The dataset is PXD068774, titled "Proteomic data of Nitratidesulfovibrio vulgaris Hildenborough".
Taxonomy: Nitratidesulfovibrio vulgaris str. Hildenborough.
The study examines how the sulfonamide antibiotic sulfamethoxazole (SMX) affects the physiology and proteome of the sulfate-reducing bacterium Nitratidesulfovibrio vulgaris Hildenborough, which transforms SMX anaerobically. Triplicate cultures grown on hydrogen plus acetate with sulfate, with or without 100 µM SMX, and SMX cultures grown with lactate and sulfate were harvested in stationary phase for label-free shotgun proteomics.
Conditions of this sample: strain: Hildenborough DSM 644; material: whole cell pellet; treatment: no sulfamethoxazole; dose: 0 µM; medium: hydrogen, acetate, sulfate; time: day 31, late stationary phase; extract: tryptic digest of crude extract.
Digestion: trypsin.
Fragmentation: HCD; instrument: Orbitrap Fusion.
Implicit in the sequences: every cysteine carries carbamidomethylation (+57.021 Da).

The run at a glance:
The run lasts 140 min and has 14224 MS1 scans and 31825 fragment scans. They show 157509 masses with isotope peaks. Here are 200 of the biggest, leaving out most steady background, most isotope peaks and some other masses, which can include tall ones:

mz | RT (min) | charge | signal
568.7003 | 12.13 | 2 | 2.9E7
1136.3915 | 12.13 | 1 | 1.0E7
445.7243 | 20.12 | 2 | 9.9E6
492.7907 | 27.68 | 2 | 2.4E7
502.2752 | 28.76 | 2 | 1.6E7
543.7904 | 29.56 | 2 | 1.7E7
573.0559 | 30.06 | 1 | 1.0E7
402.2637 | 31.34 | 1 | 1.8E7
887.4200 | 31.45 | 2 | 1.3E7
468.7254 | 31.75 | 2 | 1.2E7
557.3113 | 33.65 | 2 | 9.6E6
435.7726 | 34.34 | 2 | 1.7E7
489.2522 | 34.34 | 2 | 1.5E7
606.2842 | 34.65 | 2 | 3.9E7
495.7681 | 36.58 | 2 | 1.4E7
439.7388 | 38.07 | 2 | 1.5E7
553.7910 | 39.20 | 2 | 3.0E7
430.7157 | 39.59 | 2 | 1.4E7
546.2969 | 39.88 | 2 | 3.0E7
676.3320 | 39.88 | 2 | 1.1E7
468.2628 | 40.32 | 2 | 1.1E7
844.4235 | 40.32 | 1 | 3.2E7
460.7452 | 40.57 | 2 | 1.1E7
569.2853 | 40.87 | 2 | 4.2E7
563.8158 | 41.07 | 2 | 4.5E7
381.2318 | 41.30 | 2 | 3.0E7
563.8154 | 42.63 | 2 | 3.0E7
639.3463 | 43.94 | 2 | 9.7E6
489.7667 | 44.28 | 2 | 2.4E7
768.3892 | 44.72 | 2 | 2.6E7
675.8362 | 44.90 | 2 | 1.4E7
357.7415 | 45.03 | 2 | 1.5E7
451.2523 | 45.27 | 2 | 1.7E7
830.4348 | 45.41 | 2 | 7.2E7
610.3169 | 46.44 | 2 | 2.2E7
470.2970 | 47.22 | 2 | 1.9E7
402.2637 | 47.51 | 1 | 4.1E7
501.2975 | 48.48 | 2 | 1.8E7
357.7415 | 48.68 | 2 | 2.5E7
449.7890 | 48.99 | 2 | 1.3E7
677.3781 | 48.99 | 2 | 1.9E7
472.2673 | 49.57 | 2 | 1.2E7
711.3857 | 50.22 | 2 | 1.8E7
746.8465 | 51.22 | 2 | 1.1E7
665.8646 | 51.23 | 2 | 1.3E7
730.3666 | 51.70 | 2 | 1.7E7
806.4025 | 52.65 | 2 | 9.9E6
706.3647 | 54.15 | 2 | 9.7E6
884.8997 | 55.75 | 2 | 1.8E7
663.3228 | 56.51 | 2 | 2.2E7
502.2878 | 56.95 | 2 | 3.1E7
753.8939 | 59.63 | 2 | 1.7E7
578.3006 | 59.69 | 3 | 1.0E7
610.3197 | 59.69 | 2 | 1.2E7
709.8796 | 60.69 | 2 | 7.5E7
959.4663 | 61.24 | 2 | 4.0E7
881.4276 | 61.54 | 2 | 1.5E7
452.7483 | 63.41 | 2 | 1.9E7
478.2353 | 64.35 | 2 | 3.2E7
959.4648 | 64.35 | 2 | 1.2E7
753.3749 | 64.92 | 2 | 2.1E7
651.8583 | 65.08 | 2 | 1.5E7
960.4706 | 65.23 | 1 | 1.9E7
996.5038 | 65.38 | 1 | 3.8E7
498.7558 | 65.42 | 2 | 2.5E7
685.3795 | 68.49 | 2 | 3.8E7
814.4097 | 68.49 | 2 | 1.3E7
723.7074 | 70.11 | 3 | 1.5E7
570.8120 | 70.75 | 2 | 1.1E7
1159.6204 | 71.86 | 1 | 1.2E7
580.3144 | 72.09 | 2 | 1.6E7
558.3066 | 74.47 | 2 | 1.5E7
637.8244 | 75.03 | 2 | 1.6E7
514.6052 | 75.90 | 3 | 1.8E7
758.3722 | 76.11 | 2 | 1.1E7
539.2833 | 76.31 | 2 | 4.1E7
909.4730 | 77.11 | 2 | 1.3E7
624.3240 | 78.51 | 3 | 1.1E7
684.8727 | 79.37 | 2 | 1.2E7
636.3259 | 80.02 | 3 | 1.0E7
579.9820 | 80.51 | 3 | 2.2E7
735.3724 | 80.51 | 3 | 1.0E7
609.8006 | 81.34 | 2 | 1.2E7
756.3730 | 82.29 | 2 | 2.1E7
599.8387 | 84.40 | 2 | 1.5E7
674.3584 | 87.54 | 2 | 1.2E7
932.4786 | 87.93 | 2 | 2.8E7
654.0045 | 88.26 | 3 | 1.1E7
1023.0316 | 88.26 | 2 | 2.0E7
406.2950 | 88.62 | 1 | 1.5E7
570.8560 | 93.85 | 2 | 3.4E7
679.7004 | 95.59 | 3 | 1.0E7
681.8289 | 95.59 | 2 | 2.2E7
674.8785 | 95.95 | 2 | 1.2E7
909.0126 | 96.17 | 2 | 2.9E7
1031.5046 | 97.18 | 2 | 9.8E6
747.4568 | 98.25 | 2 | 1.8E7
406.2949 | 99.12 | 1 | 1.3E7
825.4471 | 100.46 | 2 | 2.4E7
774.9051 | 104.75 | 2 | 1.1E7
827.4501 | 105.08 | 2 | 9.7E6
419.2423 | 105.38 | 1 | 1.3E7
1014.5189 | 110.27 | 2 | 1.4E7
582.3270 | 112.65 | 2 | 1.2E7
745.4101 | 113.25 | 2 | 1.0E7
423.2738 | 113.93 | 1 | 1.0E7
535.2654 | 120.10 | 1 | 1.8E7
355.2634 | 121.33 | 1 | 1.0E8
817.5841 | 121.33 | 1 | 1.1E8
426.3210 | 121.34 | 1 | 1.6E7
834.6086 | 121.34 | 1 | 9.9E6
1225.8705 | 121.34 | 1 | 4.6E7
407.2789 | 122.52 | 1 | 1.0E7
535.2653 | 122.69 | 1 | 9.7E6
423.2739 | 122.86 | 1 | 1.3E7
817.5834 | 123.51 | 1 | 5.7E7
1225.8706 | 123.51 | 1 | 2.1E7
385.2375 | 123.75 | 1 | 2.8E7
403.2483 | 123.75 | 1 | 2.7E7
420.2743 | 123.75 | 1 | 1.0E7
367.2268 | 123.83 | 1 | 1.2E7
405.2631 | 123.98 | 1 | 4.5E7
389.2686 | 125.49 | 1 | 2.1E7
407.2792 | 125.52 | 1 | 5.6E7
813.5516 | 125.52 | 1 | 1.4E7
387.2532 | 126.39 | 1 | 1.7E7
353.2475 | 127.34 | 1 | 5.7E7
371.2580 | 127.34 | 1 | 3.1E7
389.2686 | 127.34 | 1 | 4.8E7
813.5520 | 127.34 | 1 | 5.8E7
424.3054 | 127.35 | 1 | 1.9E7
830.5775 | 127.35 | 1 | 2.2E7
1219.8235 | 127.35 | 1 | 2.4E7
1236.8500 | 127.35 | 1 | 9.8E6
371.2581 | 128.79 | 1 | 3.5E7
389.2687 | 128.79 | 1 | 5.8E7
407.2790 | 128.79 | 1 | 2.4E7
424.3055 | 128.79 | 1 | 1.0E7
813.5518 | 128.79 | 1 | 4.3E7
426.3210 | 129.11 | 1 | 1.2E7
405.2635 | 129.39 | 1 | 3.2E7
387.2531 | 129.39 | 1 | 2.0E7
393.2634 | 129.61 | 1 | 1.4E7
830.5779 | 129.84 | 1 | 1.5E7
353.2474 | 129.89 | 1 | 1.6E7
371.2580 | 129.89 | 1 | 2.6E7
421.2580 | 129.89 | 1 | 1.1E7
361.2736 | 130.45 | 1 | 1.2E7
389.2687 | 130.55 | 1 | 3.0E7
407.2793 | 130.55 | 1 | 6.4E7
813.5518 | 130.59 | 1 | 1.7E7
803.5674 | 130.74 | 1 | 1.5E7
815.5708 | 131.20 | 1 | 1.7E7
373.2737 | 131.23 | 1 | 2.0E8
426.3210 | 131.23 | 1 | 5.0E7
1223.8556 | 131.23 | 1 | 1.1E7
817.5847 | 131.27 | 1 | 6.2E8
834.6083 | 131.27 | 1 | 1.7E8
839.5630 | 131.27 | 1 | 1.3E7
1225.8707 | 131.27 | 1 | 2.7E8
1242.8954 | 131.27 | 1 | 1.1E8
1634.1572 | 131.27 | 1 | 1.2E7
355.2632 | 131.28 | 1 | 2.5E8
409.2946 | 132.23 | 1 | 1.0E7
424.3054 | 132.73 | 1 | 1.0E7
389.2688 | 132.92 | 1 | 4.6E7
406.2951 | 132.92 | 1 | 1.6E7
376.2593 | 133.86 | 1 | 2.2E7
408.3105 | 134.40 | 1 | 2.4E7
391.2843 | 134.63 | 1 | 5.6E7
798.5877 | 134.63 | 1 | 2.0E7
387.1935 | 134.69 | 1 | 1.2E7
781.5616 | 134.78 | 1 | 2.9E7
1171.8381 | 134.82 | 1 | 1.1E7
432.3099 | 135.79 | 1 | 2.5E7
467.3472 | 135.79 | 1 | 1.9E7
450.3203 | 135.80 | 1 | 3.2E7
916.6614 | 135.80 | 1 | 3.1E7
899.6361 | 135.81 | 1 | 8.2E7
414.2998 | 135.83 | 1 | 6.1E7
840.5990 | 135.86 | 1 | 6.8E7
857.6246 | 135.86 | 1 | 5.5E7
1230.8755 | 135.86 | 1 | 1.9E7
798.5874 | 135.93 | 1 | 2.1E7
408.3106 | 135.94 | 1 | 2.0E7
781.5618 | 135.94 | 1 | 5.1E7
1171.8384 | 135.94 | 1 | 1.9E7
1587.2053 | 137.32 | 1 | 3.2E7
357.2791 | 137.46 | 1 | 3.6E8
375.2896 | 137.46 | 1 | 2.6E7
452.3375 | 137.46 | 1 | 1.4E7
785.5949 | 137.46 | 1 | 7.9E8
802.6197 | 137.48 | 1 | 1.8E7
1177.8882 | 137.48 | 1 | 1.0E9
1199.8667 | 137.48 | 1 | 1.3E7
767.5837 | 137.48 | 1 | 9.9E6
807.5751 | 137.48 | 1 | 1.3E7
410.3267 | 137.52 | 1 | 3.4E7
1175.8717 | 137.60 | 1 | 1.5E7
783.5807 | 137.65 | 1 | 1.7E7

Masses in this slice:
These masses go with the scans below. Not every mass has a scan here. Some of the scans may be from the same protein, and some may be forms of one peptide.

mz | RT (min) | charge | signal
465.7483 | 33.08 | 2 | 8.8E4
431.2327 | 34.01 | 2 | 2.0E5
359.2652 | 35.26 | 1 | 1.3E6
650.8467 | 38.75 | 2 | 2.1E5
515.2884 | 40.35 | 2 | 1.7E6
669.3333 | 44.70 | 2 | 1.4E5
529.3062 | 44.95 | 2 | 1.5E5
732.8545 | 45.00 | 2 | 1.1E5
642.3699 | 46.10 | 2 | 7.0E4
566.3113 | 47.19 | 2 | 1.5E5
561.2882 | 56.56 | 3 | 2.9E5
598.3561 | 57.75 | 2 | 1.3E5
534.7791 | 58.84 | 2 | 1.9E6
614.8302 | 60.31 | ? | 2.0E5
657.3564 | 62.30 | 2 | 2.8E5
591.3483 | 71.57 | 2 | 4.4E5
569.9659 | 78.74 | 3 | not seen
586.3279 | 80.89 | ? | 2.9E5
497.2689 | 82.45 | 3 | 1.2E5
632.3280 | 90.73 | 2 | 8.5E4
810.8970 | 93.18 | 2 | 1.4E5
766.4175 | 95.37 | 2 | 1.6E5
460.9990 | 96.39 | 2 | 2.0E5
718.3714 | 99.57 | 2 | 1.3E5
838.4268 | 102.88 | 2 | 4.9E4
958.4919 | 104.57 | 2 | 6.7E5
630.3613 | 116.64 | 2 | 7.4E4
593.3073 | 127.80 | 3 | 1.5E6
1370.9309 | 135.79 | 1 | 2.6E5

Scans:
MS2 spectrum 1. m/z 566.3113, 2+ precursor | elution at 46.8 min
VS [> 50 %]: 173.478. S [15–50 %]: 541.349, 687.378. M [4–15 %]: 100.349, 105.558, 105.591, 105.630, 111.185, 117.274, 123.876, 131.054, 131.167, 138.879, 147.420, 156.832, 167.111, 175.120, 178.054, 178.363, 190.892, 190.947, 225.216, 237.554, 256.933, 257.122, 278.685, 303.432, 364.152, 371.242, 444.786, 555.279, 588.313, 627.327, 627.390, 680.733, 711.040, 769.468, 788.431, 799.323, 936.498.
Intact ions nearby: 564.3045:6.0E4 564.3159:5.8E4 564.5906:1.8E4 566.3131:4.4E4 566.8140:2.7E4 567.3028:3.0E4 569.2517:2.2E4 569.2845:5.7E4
Hits:
* VPFTVVEQGR [strong]
Peak annotations: 175.120 [y1]; 588.313 [y5]; 687.378 [y6]; 788.431 [y7]

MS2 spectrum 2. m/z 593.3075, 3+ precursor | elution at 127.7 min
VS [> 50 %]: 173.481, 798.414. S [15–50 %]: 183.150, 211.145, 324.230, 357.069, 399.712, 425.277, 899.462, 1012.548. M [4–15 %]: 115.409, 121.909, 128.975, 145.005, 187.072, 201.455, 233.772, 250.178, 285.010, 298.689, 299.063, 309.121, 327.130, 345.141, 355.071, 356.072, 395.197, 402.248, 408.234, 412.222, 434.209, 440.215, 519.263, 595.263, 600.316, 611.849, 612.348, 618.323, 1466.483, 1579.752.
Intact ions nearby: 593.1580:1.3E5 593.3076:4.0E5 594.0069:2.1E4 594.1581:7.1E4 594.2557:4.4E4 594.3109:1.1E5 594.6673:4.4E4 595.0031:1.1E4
Hits: none found

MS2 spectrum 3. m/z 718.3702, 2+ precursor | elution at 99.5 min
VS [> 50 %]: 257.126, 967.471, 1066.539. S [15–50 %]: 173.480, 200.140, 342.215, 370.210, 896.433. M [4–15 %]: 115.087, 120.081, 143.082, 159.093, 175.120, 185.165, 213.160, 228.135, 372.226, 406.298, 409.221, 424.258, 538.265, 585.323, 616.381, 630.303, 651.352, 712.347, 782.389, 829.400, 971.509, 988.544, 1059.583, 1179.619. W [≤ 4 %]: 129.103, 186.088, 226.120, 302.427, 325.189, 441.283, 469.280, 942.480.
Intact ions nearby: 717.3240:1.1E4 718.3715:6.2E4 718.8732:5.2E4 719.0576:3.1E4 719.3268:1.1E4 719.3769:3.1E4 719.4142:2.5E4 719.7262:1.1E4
Hits:
* AANIVANMLEFSR [very strong]
Peak annotations: 115.087 [a2]; 120.081 [Imm-F]; 143.082 [b2]; 175.120 [y1]; 185.165 [internal-IV-CO]; 186.088 [internal-AN]; 200.140 [internal-NI-CO]; 213.160 [internal-IV]; 228.135 [internal-NI]; 257.126 [b3]; 342.215 [a4]; 370.210 [b4]; 409.221 [y3]; 441.283 [a5]; 469.280 [b5]; 538.265 [y4]; 651.352 [y5]; 782.389 [y6]; 896.433 [y7]; 967.471 [y8]; 1066.539 [y9]; 1179.619 [y10]

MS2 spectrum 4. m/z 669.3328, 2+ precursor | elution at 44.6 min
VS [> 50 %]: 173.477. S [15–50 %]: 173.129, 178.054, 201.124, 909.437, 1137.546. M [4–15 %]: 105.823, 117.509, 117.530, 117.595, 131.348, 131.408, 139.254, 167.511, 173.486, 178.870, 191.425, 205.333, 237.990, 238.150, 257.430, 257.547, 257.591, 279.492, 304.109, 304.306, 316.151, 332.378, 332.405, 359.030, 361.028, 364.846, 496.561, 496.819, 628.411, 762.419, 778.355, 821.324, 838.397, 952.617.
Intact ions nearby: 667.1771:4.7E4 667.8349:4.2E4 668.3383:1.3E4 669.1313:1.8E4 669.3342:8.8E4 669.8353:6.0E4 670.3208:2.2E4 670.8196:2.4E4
Hits:
* TVDLAANDYDLK [strong]
Peak annotations: 173.129 [a2]; 201.124 [b2]; 316.151 [b3]; 838.397 [y7]; 909.437 [y8]; 1137.546 [y10]

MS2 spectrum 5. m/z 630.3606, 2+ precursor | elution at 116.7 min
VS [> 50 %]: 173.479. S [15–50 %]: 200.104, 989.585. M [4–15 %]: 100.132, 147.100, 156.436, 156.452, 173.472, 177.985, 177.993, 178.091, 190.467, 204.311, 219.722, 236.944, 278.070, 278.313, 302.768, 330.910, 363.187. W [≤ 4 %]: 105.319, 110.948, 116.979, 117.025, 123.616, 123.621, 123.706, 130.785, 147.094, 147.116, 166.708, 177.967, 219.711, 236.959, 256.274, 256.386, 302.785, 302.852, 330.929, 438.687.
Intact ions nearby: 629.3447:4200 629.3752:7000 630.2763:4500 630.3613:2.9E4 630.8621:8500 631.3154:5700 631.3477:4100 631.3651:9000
Hits:
* AAGAPWLSVFLK [very weak]
Peak annotations: 147.116 [y1]; 200.104 [b3]; 989.585 [y8]

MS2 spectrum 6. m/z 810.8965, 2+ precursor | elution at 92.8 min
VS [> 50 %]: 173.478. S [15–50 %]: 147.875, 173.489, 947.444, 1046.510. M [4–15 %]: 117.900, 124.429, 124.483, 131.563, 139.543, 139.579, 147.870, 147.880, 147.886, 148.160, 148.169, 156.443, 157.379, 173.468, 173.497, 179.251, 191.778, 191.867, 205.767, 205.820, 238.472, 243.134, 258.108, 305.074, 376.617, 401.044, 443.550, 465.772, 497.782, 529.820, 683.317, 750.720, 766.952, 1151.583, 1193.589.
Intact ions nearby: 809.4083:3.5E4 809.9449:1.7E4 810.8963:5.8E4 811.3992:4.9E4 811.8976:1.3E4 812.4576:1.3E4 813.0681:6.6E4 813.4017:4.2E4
Hits:
* IGEQFVDSLADAAER [weak]
Peak annotations: 947.444 [y9]; 1046.510 [y10]; 1193.589 [y11]

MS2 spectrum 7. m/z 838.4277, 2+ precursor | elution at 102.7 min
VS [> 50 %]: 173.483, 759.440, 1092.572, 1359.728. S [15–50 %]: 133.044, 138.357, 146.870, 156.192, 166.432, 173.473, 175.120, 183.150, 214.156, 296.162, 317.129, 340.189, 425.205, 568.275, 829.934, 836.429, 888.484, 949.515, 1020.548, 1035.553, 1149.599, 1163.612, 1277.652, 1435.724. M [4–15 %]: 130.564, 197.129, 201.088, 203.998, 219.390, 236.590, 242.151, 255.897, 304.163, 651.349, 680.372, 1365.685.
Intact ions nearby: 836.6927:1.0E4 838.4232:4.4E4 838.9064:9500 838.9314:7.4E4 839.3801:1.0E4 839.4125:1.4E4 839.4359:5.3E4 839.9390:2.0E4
Hits:
* VGCPLEAINAYLAER [very strong]
Peak annotations: 133.044 [Imm-C(cam)]; 175.120 [y1]; 304.163 [y2]; 317.129 [b3]; 340.189 [internal-PLE]; 651.349 [y5]; 680.372 [y12²⁺]; 836.429 [y7]; 949.515 [y8]; 1020.548 [y9]; 1149.599 [y10]; 1359.728 [y12]
Likely also present: QIASNAGFEGSIVVER, 2+, precursor 838.93. Ions: 242.151 [b2]; 759.440 [y7]; 888.484 [y8]; 1035.553 [y9]; 1092.572 [y10]; 1163.612 [y11]; 1277.652 [y12]; 1435.724 [y14]

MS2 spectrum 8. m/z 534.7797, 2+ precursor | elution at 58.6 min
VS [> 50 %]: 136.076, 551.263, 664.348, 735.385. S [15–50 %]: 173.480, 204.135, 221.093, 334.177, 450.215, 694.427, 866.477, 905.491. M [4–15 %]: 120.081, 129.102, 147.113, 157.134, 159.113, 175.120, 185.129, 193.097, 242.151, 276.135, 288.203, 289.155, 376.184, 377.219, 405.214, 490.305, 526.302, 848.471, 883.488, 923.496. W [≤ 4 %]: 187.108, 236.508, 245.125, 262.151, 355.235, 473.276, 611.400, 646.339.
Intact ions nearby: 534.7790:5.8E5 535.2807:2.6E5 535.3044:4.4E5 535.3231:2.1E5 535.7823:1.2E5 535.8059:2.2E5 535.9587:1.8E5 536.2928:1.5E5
Hits:
* YGLAITGMSR [very strong]
Peak annotations: 136.076 [Imm-Y]; 157.134 [internal-LA-CO]; 175.120 [y1]; 185.129 [internal-LA]; 193.097 [a2]; 221.093 [b2]; 242.151 [internal-GLA]; 245.125 [y2-NH3]; 262.151 [y2]; 276.135 [y5²⁺]; 334.177 [b3]; 355.235 [internal-GLAI]; 377.219 [a4]; 405.214 [b4]; 450.215 [y4]; 551.263 [y5]; 646.339 [y6-H2O]; 664.348 [y6]; 735.385 [y7]; 848.471 [y8]; 905.491 [y9]

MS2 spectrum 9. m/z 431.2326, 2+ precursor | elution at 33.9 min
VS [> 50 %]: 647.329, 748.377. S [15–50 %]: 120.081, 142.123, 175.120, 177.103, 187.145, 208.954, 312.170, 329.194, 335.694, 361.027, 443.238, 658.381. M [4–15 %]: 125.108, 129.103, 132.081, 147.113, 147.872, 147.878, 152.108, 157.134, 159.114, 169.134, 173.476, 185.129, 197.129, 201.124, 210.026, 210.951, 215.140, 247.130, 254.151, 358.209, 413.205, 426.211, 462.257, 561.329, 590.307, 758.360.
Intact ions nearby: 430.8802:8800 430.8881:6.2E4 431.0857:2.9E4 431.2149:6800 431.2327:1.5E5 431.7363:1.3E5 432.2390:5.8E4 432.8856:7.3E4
Hits:
* LTGFNPGR [very strong]
Peak annotations: 120.081 [Imm-F]; 175.120 [y1]; 187.145 [a2]; 197.129 [b2-H2O]; 215.140 [b2]; 254.151 [b3-H2O]; 312.170 [y3-NH3]; 329.194 [y3]; 426.211 [y4-NH3]; 443.238 [y4]; 590.307 [y5]; 647.329 [y6]; 748.377 [y7]

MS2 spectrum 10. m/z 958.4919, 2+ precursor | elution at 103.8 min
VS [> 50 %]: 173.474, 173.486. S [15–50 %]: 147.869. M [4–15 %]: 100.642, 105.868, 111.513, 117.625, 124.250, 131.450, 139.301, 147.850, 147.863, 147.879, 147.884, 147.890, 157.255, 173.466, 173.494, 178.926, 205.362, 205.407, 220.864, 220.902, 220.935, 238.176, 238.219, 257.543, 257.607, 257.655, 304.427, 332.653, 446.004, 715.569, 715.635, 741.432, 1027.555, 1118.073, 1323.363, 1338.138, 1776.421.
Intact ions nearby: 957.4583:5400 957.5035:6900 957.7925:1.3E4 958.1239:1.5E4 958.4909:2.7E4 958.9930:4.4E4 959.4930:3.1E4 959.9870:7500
Hits:
* LFGEALEEASQGPVEALR [weak]
Peak annotations: 741.432 [y7]; 1027.555 [y10]

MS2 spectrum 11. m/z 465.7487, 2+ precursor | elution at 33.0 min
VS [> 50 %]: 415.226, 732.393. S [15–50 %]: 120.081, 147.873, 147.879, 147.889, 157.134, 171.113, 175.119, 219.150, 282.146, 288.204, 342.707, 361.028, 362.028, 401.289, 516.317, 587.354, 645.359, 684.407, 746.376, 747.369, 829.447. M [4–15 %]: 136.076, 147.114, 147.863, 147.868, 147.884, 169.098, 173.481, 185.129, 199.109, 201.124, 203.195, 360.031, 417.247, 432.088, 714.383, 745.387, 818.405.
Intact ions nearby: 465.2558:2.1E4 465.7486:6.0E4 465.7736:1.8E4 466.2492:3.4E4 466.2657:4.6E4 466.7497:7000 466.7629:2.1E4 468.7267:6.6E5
Hits:
* TPSEDLLR [very strong]
Peak annotations: 171.113 [a2]; 175.119 [y1]; 199.109 [b2]; 288.204 [y2]; 401.289 [y3]; 415.226 [y7²⁺]; 516.317 [y4]; 645.359 [y5]; 714.383 [y6-H2O]; 732.393 [y6]; 829.447 [y7]

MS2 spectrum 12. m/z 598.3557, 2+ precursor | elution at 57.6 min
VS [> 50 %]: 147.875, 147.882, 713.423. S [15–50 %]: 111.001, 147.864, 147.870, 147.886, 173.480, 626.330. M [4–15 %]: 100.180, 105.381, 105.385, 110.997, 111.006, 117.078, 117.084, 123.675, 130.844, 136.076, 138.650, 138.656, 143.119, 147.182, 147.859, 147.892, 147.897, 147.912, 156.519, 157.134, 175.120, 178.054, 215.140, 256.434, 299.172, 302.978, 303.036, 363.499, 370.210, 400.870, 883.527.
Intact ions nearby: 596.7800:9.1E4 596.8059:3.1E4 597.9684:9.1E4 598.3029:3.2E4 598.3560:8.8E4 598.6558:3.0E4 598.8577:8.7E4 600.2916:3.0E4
Hits:
* LAQGIPLGAEVK [strong]
Peak annotations: 157.134 [a2]; 370.210 [b4]; 713.423 [y7]; 883.527 [y9]

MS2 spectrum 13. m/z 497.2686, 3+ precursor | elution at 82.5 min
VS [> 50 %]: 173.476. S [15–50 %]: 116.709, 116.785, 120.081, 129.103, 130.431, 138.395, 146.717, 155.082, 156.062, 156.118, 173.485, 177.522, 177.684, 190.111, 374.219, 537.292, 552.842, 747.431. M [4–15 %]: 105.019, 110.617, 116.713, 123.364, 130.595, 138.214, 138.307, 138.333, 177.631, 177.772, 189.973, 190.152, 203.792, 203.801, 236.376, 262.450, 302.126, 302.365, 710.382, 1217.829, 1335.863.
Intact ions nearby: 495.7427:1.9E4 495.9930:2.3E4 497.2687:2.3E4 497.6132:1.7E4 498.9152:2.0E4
Hits:
* GPVQVDFPLHQPR [strong]
Peak annotations: 120.081 [Imm-F]; 155.082 [b2]; 374.219 [y6²⁺]; 537.292 [y4]; 747.431 [y6]

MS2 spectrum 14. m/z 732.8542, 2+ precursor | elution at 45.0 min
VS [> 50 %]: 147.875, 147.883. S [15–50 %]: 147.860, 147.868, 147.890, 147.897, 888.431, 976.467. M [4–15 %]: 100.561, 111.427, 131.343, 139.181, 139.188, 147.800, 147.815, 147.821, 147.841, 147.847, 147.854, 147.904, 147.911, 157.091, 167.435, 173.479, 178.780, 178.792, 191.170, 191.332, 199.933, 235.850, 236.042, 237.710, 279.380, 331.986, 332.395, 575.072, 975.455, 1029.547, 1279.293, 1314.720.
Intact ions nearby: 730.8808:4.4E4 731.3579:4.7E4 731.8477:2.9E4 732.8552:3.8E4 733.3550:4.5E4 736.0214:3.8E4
Hits:
* STSTLSPGEIDAMR [weak]
Peak annotations: 888.431 [y8]; 975.455 [y9]

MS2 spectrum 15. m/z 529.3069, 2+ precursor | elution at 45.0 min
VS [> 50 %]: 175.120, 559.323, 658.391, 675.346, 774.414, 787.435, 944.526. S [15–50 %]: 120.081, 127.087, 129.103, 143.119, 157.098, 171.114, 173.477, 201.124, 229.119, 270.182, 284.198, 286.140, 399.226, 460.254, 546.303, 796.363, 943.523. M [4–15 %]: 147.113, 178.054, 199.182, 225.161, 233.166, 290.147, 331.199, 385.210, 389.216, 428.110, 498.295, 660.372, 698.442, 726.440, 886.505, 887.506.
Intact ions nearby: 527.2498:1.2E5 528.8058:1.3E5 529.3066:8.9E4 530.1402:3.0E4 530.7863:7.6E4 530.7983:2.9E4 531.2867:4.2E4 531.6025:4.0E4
Hits:
* LGVEVVAVDR as its M+1 isotope [strong]
Peak annotations: 129.103 [internal-GV-CO]; 143.119 [a2]; 157.098 [internal-GV]; 171.114 [b2]; 175.120 [y1]; 201.124 [internal-VE-CO]; 229.119 [internal-VE]; 270.182 [b3]; 286.140 [internal-GVE]; 290.147 [y2]; 385.210 [internal-GVEV]; 389.216 [y3]; 399.226 [b4]; 460.254 [y4]; 498.295 [b5]; 559.323 [y5]; 658.391 [y6]; 787.435 [y7]; 886.505 [y8]; 887.506 [y8 M+1]; 943.523 [y9]; 944.526 [y9 M+1]

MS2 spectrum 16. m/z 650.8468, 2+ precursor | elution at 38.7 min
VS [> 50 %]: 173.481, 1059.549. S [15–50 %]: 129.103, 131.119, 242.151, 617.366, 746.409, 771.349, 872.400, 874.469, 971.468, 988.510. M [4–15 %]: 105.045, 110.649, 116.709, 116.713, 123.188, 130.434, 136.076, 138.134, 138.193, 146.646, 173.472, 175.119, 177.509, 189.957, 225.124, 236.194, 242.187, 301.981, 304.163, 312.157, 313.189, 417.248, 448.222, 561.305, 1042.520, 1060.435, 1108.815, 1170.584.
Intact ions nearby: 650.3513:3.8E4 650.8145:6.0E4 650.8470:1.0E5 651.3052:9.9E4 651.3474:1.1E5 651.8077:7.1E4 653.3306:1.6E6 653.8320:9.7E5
Hits:
* LQANQESLLER [very strong]
Peak annotations: 175.119 [y1]; 225.124 [b2-NH3]; 242.151 [b2]; 304.163 [y2]; 313.189 [b3]; 417.248 [y3]; 617.366 [y5]; 746.409 [y6]; 874.469 [y7]; 988.510 [y8]; 1042.520 [y9-NH3]; 1059.549 [y9]; 1170.584 [y10-NH3]

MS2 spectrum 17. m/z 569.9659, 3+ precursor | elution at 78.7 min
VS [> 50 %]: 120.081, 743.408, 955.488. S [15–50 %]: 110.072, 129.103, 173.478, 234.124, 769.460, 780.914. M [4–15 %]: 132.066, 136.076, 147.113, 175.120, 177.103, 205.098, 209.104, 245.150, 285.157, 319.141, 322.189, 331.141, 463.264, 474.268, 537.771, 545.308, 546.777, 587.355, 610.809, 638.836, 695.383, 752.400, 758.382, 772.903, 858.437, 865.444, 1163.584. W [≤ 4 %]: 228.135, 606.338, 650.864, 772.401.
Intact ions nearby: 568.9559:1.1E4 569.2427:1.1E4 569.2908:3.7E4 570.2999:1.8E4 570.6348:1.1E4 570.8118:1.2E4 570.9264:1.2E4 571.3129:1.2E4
Hits:
* FGNLIAHPDPTEIQR [very strong]
Peak annotations: 110.072 [Imm-H]; 120.081 [Imm-F]; 175.120 [y1]; 177.103 [a2]; 205.098 [b2]; 209.104 [internal-AH]; 228.135 [internal-NL]; 285.157 [internal-GNL]; 319.141 [b3]; 322.189 [internal-IAH]; 537.771 [y9-H2O²⁺]; 545.308 [b5]; 546.777 [y9²⁺]; 638.836 [y11²⁺]; 695.383 [y12²⁺]; 743.408 [y6]; 752.400 [y13²⁺]; 758.382 [b14-H2O²⁺]; 772.401 [y14-NH3²⁺]; 772.903 [y14-NH3²⁺ M+1]; 780.914 [y14²⁺]; 858.437 [y7]; 955.488 [y8]; 1163.584 [b11]

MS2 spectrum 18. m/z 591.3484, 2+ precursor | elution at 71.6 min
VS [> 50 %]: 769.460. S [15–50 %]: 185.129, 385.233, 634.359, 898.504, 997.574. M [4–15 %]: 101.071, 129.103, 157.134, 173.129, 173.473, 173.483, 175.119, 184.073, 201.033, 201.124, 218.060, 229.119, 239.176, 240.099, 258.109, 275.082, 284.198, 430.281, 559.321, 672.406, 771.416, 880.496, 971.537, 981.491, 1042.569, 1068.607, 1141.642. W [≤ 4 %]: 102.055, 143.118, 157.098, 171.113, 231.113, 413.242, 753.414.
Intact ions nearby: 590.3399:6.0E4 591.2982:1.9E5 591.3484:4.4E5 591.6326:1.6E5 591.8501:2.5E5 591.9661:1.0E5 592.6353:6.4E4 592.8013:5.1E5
Hits:
* LAVEPLEALAR [very strong]
Peak annotations: 102.055 [Imm-E]; 143.118 [internal-AV-CO]; 157.134 [a2]; 171.113 [internal-AV]; 175.119 [y1]; 185.129 [b2]; 201.124 [internal-VE-CO]; 229.119 [internal-VE]; 284.198 [b3]; 385.233 [y7²⁺]; 413.242 [b4]; 430.281 [y4]; 559.321 [y5]; 672.406 [y6]; 769.460 [y7]; 880.496 [y8-H2O]; 898.504 [y8]; 997.574 [y9]; 1068.607 [y10]
Likely also present: GCGVEQVATVHPYNLK, 3+, precursor 591.30. Ions: 218.060 [b2]; 275.082 [b3]; 634.359 [y5]; 771.416 [y6]; 971.537 [y8]; 1042.569 [y9]; 1141.642 [y10]

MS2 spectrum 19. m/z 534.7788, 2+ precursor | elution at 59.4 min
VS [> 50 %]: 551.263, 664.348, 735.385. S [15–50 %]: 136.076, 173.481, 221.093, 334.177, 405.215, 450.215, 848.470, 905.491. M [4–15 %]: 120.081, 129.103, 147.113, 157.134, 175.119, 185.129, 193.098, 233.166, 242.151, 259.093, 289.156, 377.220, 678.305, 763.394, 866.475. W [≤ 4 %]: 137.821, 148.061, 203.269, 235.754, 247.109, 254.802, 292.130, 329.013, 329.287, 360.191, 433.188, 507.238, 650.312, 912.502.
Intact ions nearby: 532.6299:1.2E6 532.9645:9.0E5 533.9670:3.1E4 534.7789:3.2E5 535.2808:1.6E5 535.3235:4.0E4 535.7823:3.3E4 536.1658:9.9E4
Same precursor as scan 8. The peaks in common include that scan's b4, y1, y4, y5, y6, y7, y8 and y9.
Hits:
* YGLAITGMSR [very strong]
Peak annotations: 136.076 [Imm-Y]; 157.134 [internal-LA-CO]; 175.119 [y1]; 185.129 [internal-LA]; 193.098 [a2]; 221.093 [b2]; 242.151 [internal-GLA]; 334.177 [b3]; 377.220 [a4]; 405.215 [b4]; 433.188 [y4-NH3]; 450.215 [y4]; 551.263 [y5]; 664.348 [y6]; 735.385 [y7]; 848.470 [y8]; 905.491 [y9]

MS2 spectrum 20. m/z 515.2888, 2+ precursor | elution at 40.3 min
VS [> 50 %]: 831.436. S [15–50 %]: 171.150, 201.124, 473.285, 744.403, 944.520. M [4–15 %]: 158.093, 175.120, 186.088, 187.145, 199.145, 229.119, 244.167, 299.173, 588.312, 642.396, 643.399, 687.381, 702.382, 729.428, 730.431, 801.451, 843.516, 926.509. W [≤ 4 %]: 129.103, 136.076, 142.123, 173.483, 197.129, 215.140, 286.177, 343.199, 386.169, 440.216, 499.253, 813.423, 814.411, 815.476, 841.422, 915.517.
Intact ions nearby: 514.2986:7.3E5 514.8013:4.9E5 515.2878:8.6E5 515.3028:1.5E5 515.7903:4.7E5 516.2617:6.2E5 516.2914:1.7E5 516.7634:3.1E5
Hits:
* IADAVLASGGR [weak]
* IDAAVLASGGR [very weak]
Peak annotations (first sequence): 158.093 [y1-NH3]; 175.120 [y1]; 730.431 [y8]

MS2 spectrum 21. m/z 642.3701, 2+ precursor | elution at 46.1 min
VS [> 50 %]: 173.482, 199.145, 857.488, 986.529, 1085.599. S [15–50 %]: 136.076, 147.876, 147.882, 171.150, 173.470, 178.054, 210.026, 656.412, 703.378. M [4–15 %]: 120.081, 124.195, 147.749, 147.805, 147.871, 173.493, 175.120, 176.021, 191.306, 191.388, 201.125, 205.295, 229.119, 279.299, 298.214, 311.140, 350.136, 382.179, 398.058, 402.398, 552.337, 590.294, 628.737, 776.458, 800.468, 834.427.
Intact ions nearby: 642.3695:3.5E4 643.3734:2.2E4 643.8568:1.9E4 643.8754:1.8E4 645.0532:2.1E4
Hits:
* VVVEGGSPIGTIR [very strong]
Peak annotations: 171.150 [a2]; 175.120 [y1]; 199.145 [b2]; 201.125 [internal-VE-CO]; 229.119 [internal-VE]; 298.214 [b3]; 656.412 [y6]; 800.468 [y8]; 857.488 [y9]; 986.529 [y10]; 1085.599 [y11]

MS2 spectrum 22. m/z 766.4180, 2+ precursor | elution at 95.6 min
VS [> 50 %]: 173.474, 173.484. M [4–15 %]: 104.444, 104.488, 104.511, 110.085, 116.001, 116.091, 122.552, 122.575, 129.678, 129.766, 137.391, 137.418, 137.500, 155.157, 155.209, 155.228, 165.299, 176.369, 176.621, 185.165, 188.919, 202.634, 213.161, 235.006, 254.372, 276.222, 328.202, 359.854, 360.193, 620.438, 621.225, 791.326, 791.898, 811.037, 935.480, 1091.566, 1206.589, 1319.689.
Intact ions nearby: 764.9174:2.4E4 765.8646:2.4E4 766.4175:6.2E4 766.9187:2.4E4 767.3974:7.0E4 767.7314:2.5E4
Hits:
* VIIDGVGGLYSWPR [strong]
Peak annotations: 185.165 [a2]; 213.161 [b2]; 935.480 [y8]; 1091.566 [y10]; 1206.589 [y11]; 1319.689 [y12]

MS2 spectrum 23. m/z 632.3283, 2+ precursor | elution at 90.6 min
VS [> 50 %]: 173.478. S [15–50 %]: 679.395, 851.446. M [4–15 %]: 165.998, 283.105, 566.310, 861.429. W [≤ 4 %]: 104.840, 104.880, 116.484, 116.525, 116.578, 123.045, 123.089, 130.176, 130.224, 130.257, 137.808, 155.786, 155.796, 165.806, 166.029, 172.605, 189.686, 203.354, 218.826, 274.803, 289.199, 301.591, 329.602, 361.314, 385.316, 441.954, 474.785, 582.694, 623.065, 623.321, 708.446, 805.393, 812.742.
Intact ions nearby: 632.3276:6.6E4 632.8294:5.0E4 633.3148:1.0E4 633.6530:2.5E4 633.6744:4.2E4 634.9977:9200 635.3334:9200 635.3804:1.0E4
Hits:
* QGNIGDLPFFR [strong]
Peak annotations: 283.105 [b3-NH3]; 566.310 [y4]; 623.321 [precursor-H2O²⁺]; 679.395 [y5]; 851.446 [y7]

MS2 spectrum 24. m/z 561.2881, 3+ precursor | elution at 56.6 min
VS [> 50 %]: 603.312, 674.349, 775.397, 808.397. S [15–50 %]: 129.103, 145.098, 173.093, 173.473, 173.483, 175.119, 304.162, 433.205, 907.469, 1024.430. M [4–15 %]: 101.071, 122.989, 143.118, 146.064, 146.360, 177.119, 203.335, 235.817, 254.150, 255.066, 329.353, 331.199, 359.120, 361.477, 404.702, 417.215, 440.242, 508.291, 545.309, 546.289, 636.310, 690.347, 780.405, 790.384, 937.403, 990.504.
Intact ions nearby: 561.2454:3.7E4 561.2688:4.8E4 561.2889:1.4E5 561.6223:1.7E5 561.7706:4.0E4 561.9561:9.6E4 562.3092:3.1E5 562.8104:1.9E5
Hits:
* ATVVHGNEVTAGLEER [very strong]
Peak annotations: 145.098 [a2]; 173.093 [b2]; 175.119 [y1]; 254.150 [b3-H2O]; 304.162 [y2]; 404.702 [b8²⁺]; 433.205 [y3]; 508.291 [b5]; 546.289 [y4]; 603.312 [y5]; 674.349 [y6]; 775.397 [y7]; 780.405 [a8]; 790.384 [b8-H2O]; 808.397 [b8]; 907.469 [b9]; 990.504 [b10-H2O]

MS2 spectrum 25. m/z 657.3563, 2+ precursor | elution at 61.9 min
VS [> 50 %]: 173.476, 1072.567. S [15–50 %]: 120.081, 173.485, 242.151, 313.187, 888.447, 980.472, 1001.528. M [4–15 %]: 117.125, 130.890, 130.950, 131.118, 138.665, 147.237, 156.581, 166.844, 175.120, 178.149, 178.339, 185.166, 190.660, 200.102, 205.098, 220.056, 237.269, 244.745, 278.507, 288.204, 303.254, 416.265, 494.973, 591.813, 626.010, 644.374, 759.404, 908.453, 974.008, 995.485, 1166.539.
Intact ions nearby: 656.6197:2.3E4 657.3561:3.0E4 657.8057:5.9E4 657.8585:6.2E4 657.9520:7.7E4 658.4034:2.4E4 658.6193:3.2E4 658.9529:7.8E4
Hits:
* LQALEDEVAGLR [very strong]
Peak annotations: 175.120 [y1]; 200.102 [internal-QA]; 242.151 [b2]; 288.204 [y2]; 313.187 [b3]; 416.265 [y4]; 591.813 [y11-H2O²⁺]; 644.374 [y6]; 759.404 [y7]; 888.447 [y8]; 1001.528 [y9]; 1072.567 [y10]

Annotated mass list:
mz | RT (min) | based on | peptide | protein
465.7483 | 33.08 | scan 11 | TPSEDLLR | histidine kinase (Q72E42)
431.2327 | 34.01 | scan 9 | LTGFNPGR | Reductase, transmembrane subunit, putative (Q72CJ7)
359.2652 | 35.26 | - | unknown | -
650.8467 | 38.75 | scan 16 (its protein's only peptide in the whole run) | LQANQESLLER | DUF2802 domain-containing protein (Q725H1) (rests on one peptide)
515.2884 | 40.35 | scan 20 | IADAVLASGGR (uncertain) | gpmI, if the peptide is right
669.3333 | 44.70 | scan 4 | TVDLAANDYDLK | histidine kinase (Q72E42)
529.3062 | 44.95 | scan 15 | LGVEVVAVDR as its M+1 isotope | purT
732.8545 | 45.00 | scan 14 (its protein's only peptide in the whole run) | STSTLSPGEIDAMR (uncertain) | Uncharacterized protein (A0A0H3A7F6), if the peptide is right (rests on one peptide)
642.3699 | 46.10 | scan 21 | VVVEGGSPIGTIR | gpmI
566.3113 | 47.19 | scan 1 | VPFTVVEQGR | gpmI
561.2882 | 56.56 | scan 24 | ATVVHGNEVTAGLEER | CheA signal transduction histidine kinase (Q725K1)
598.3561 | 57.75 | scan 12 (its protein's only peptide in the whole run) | LAQGIPLGAEVK | recR (rests on one peptide)
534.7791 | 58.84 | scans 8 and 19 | YGLAITGMSR | Reductase, transmembrane subunit, putative (Q72CJ7)
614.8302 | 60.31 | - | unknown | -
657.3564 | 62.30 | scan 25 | LQALEDEVAGLR | CheA signal transduction histidine kinase (Q725K1)
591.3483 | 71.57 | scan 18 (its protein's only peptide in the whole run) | LAVEPLEALAR | Conserved domain protein (Q725I4) (rests on one peptide)
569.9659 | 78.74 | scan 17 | FGNLIAHPDPTEIQR | histidine kinase (Q72E42)
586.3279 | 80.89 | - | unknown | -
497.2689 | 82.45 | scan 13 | GPVQVDFPLHQPR | histidine kinase (Q72E42)
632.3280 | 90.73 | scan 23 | QGNIGDLPFFR | histidine kinase (Q72E42)
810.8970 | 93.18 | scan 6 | IGEQFVDSLADAAER (uncertain) | cls, if the peptide is right
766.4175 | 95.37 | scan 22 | VIIDGVGGLYSWPR | cls
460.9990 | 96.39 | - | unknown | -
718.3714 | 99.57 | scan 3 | AANIVANMLEFSR | histidine kinase (Q72E42)
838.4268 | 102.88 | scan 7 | VGCPLEAINAYLAER | histidine kinase (Q72E42)
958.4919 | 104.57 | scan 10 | LFGEALEEASQGPVEALR (uncertain) | Phosphonate ABC transporter, permease protein (Q72AQ8), if the peptide is right
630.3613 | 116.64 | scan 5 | AAGAPWLSVFLK (only a guess) | Phosphonate ABC transporter, permease protein (Q72AQ8), if the peptide is right
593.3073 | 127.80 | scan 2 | unknown | -
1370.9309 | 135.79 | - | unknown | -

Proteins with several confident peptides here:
- Scans 1 and 21: 2 peptides of 2,3-bisphosphoglycerate-independent phosphoglycerate mutase (gpmI, Q72BL6). These scans cover residues 236-248 and 465-474 of its 511 residues. Scan 20 may belong here too.
- Scans 3, 4, 7, 11, 13, 17 and 23: 7 peptides of histidine kinase (DVU_0737, Q72E42). These scans cover residues 82-89, 121-133, 198-223, 524-538, 554-566 and 584-595 of its 746 residues.
- Scans 8, 9 and 19: 2 peptides of Reductase, transmembrane subunit, putative (DVU_1286, Q72CJ7). These scans cover residues 36-45 and 223-230 of its 387 residues.
- Scans 24 and 25: 2 peptides of CheA signal transduction histidine kinase (DVU_3172, Q725K1). These scans cover residues 531-558 of its 715 residues.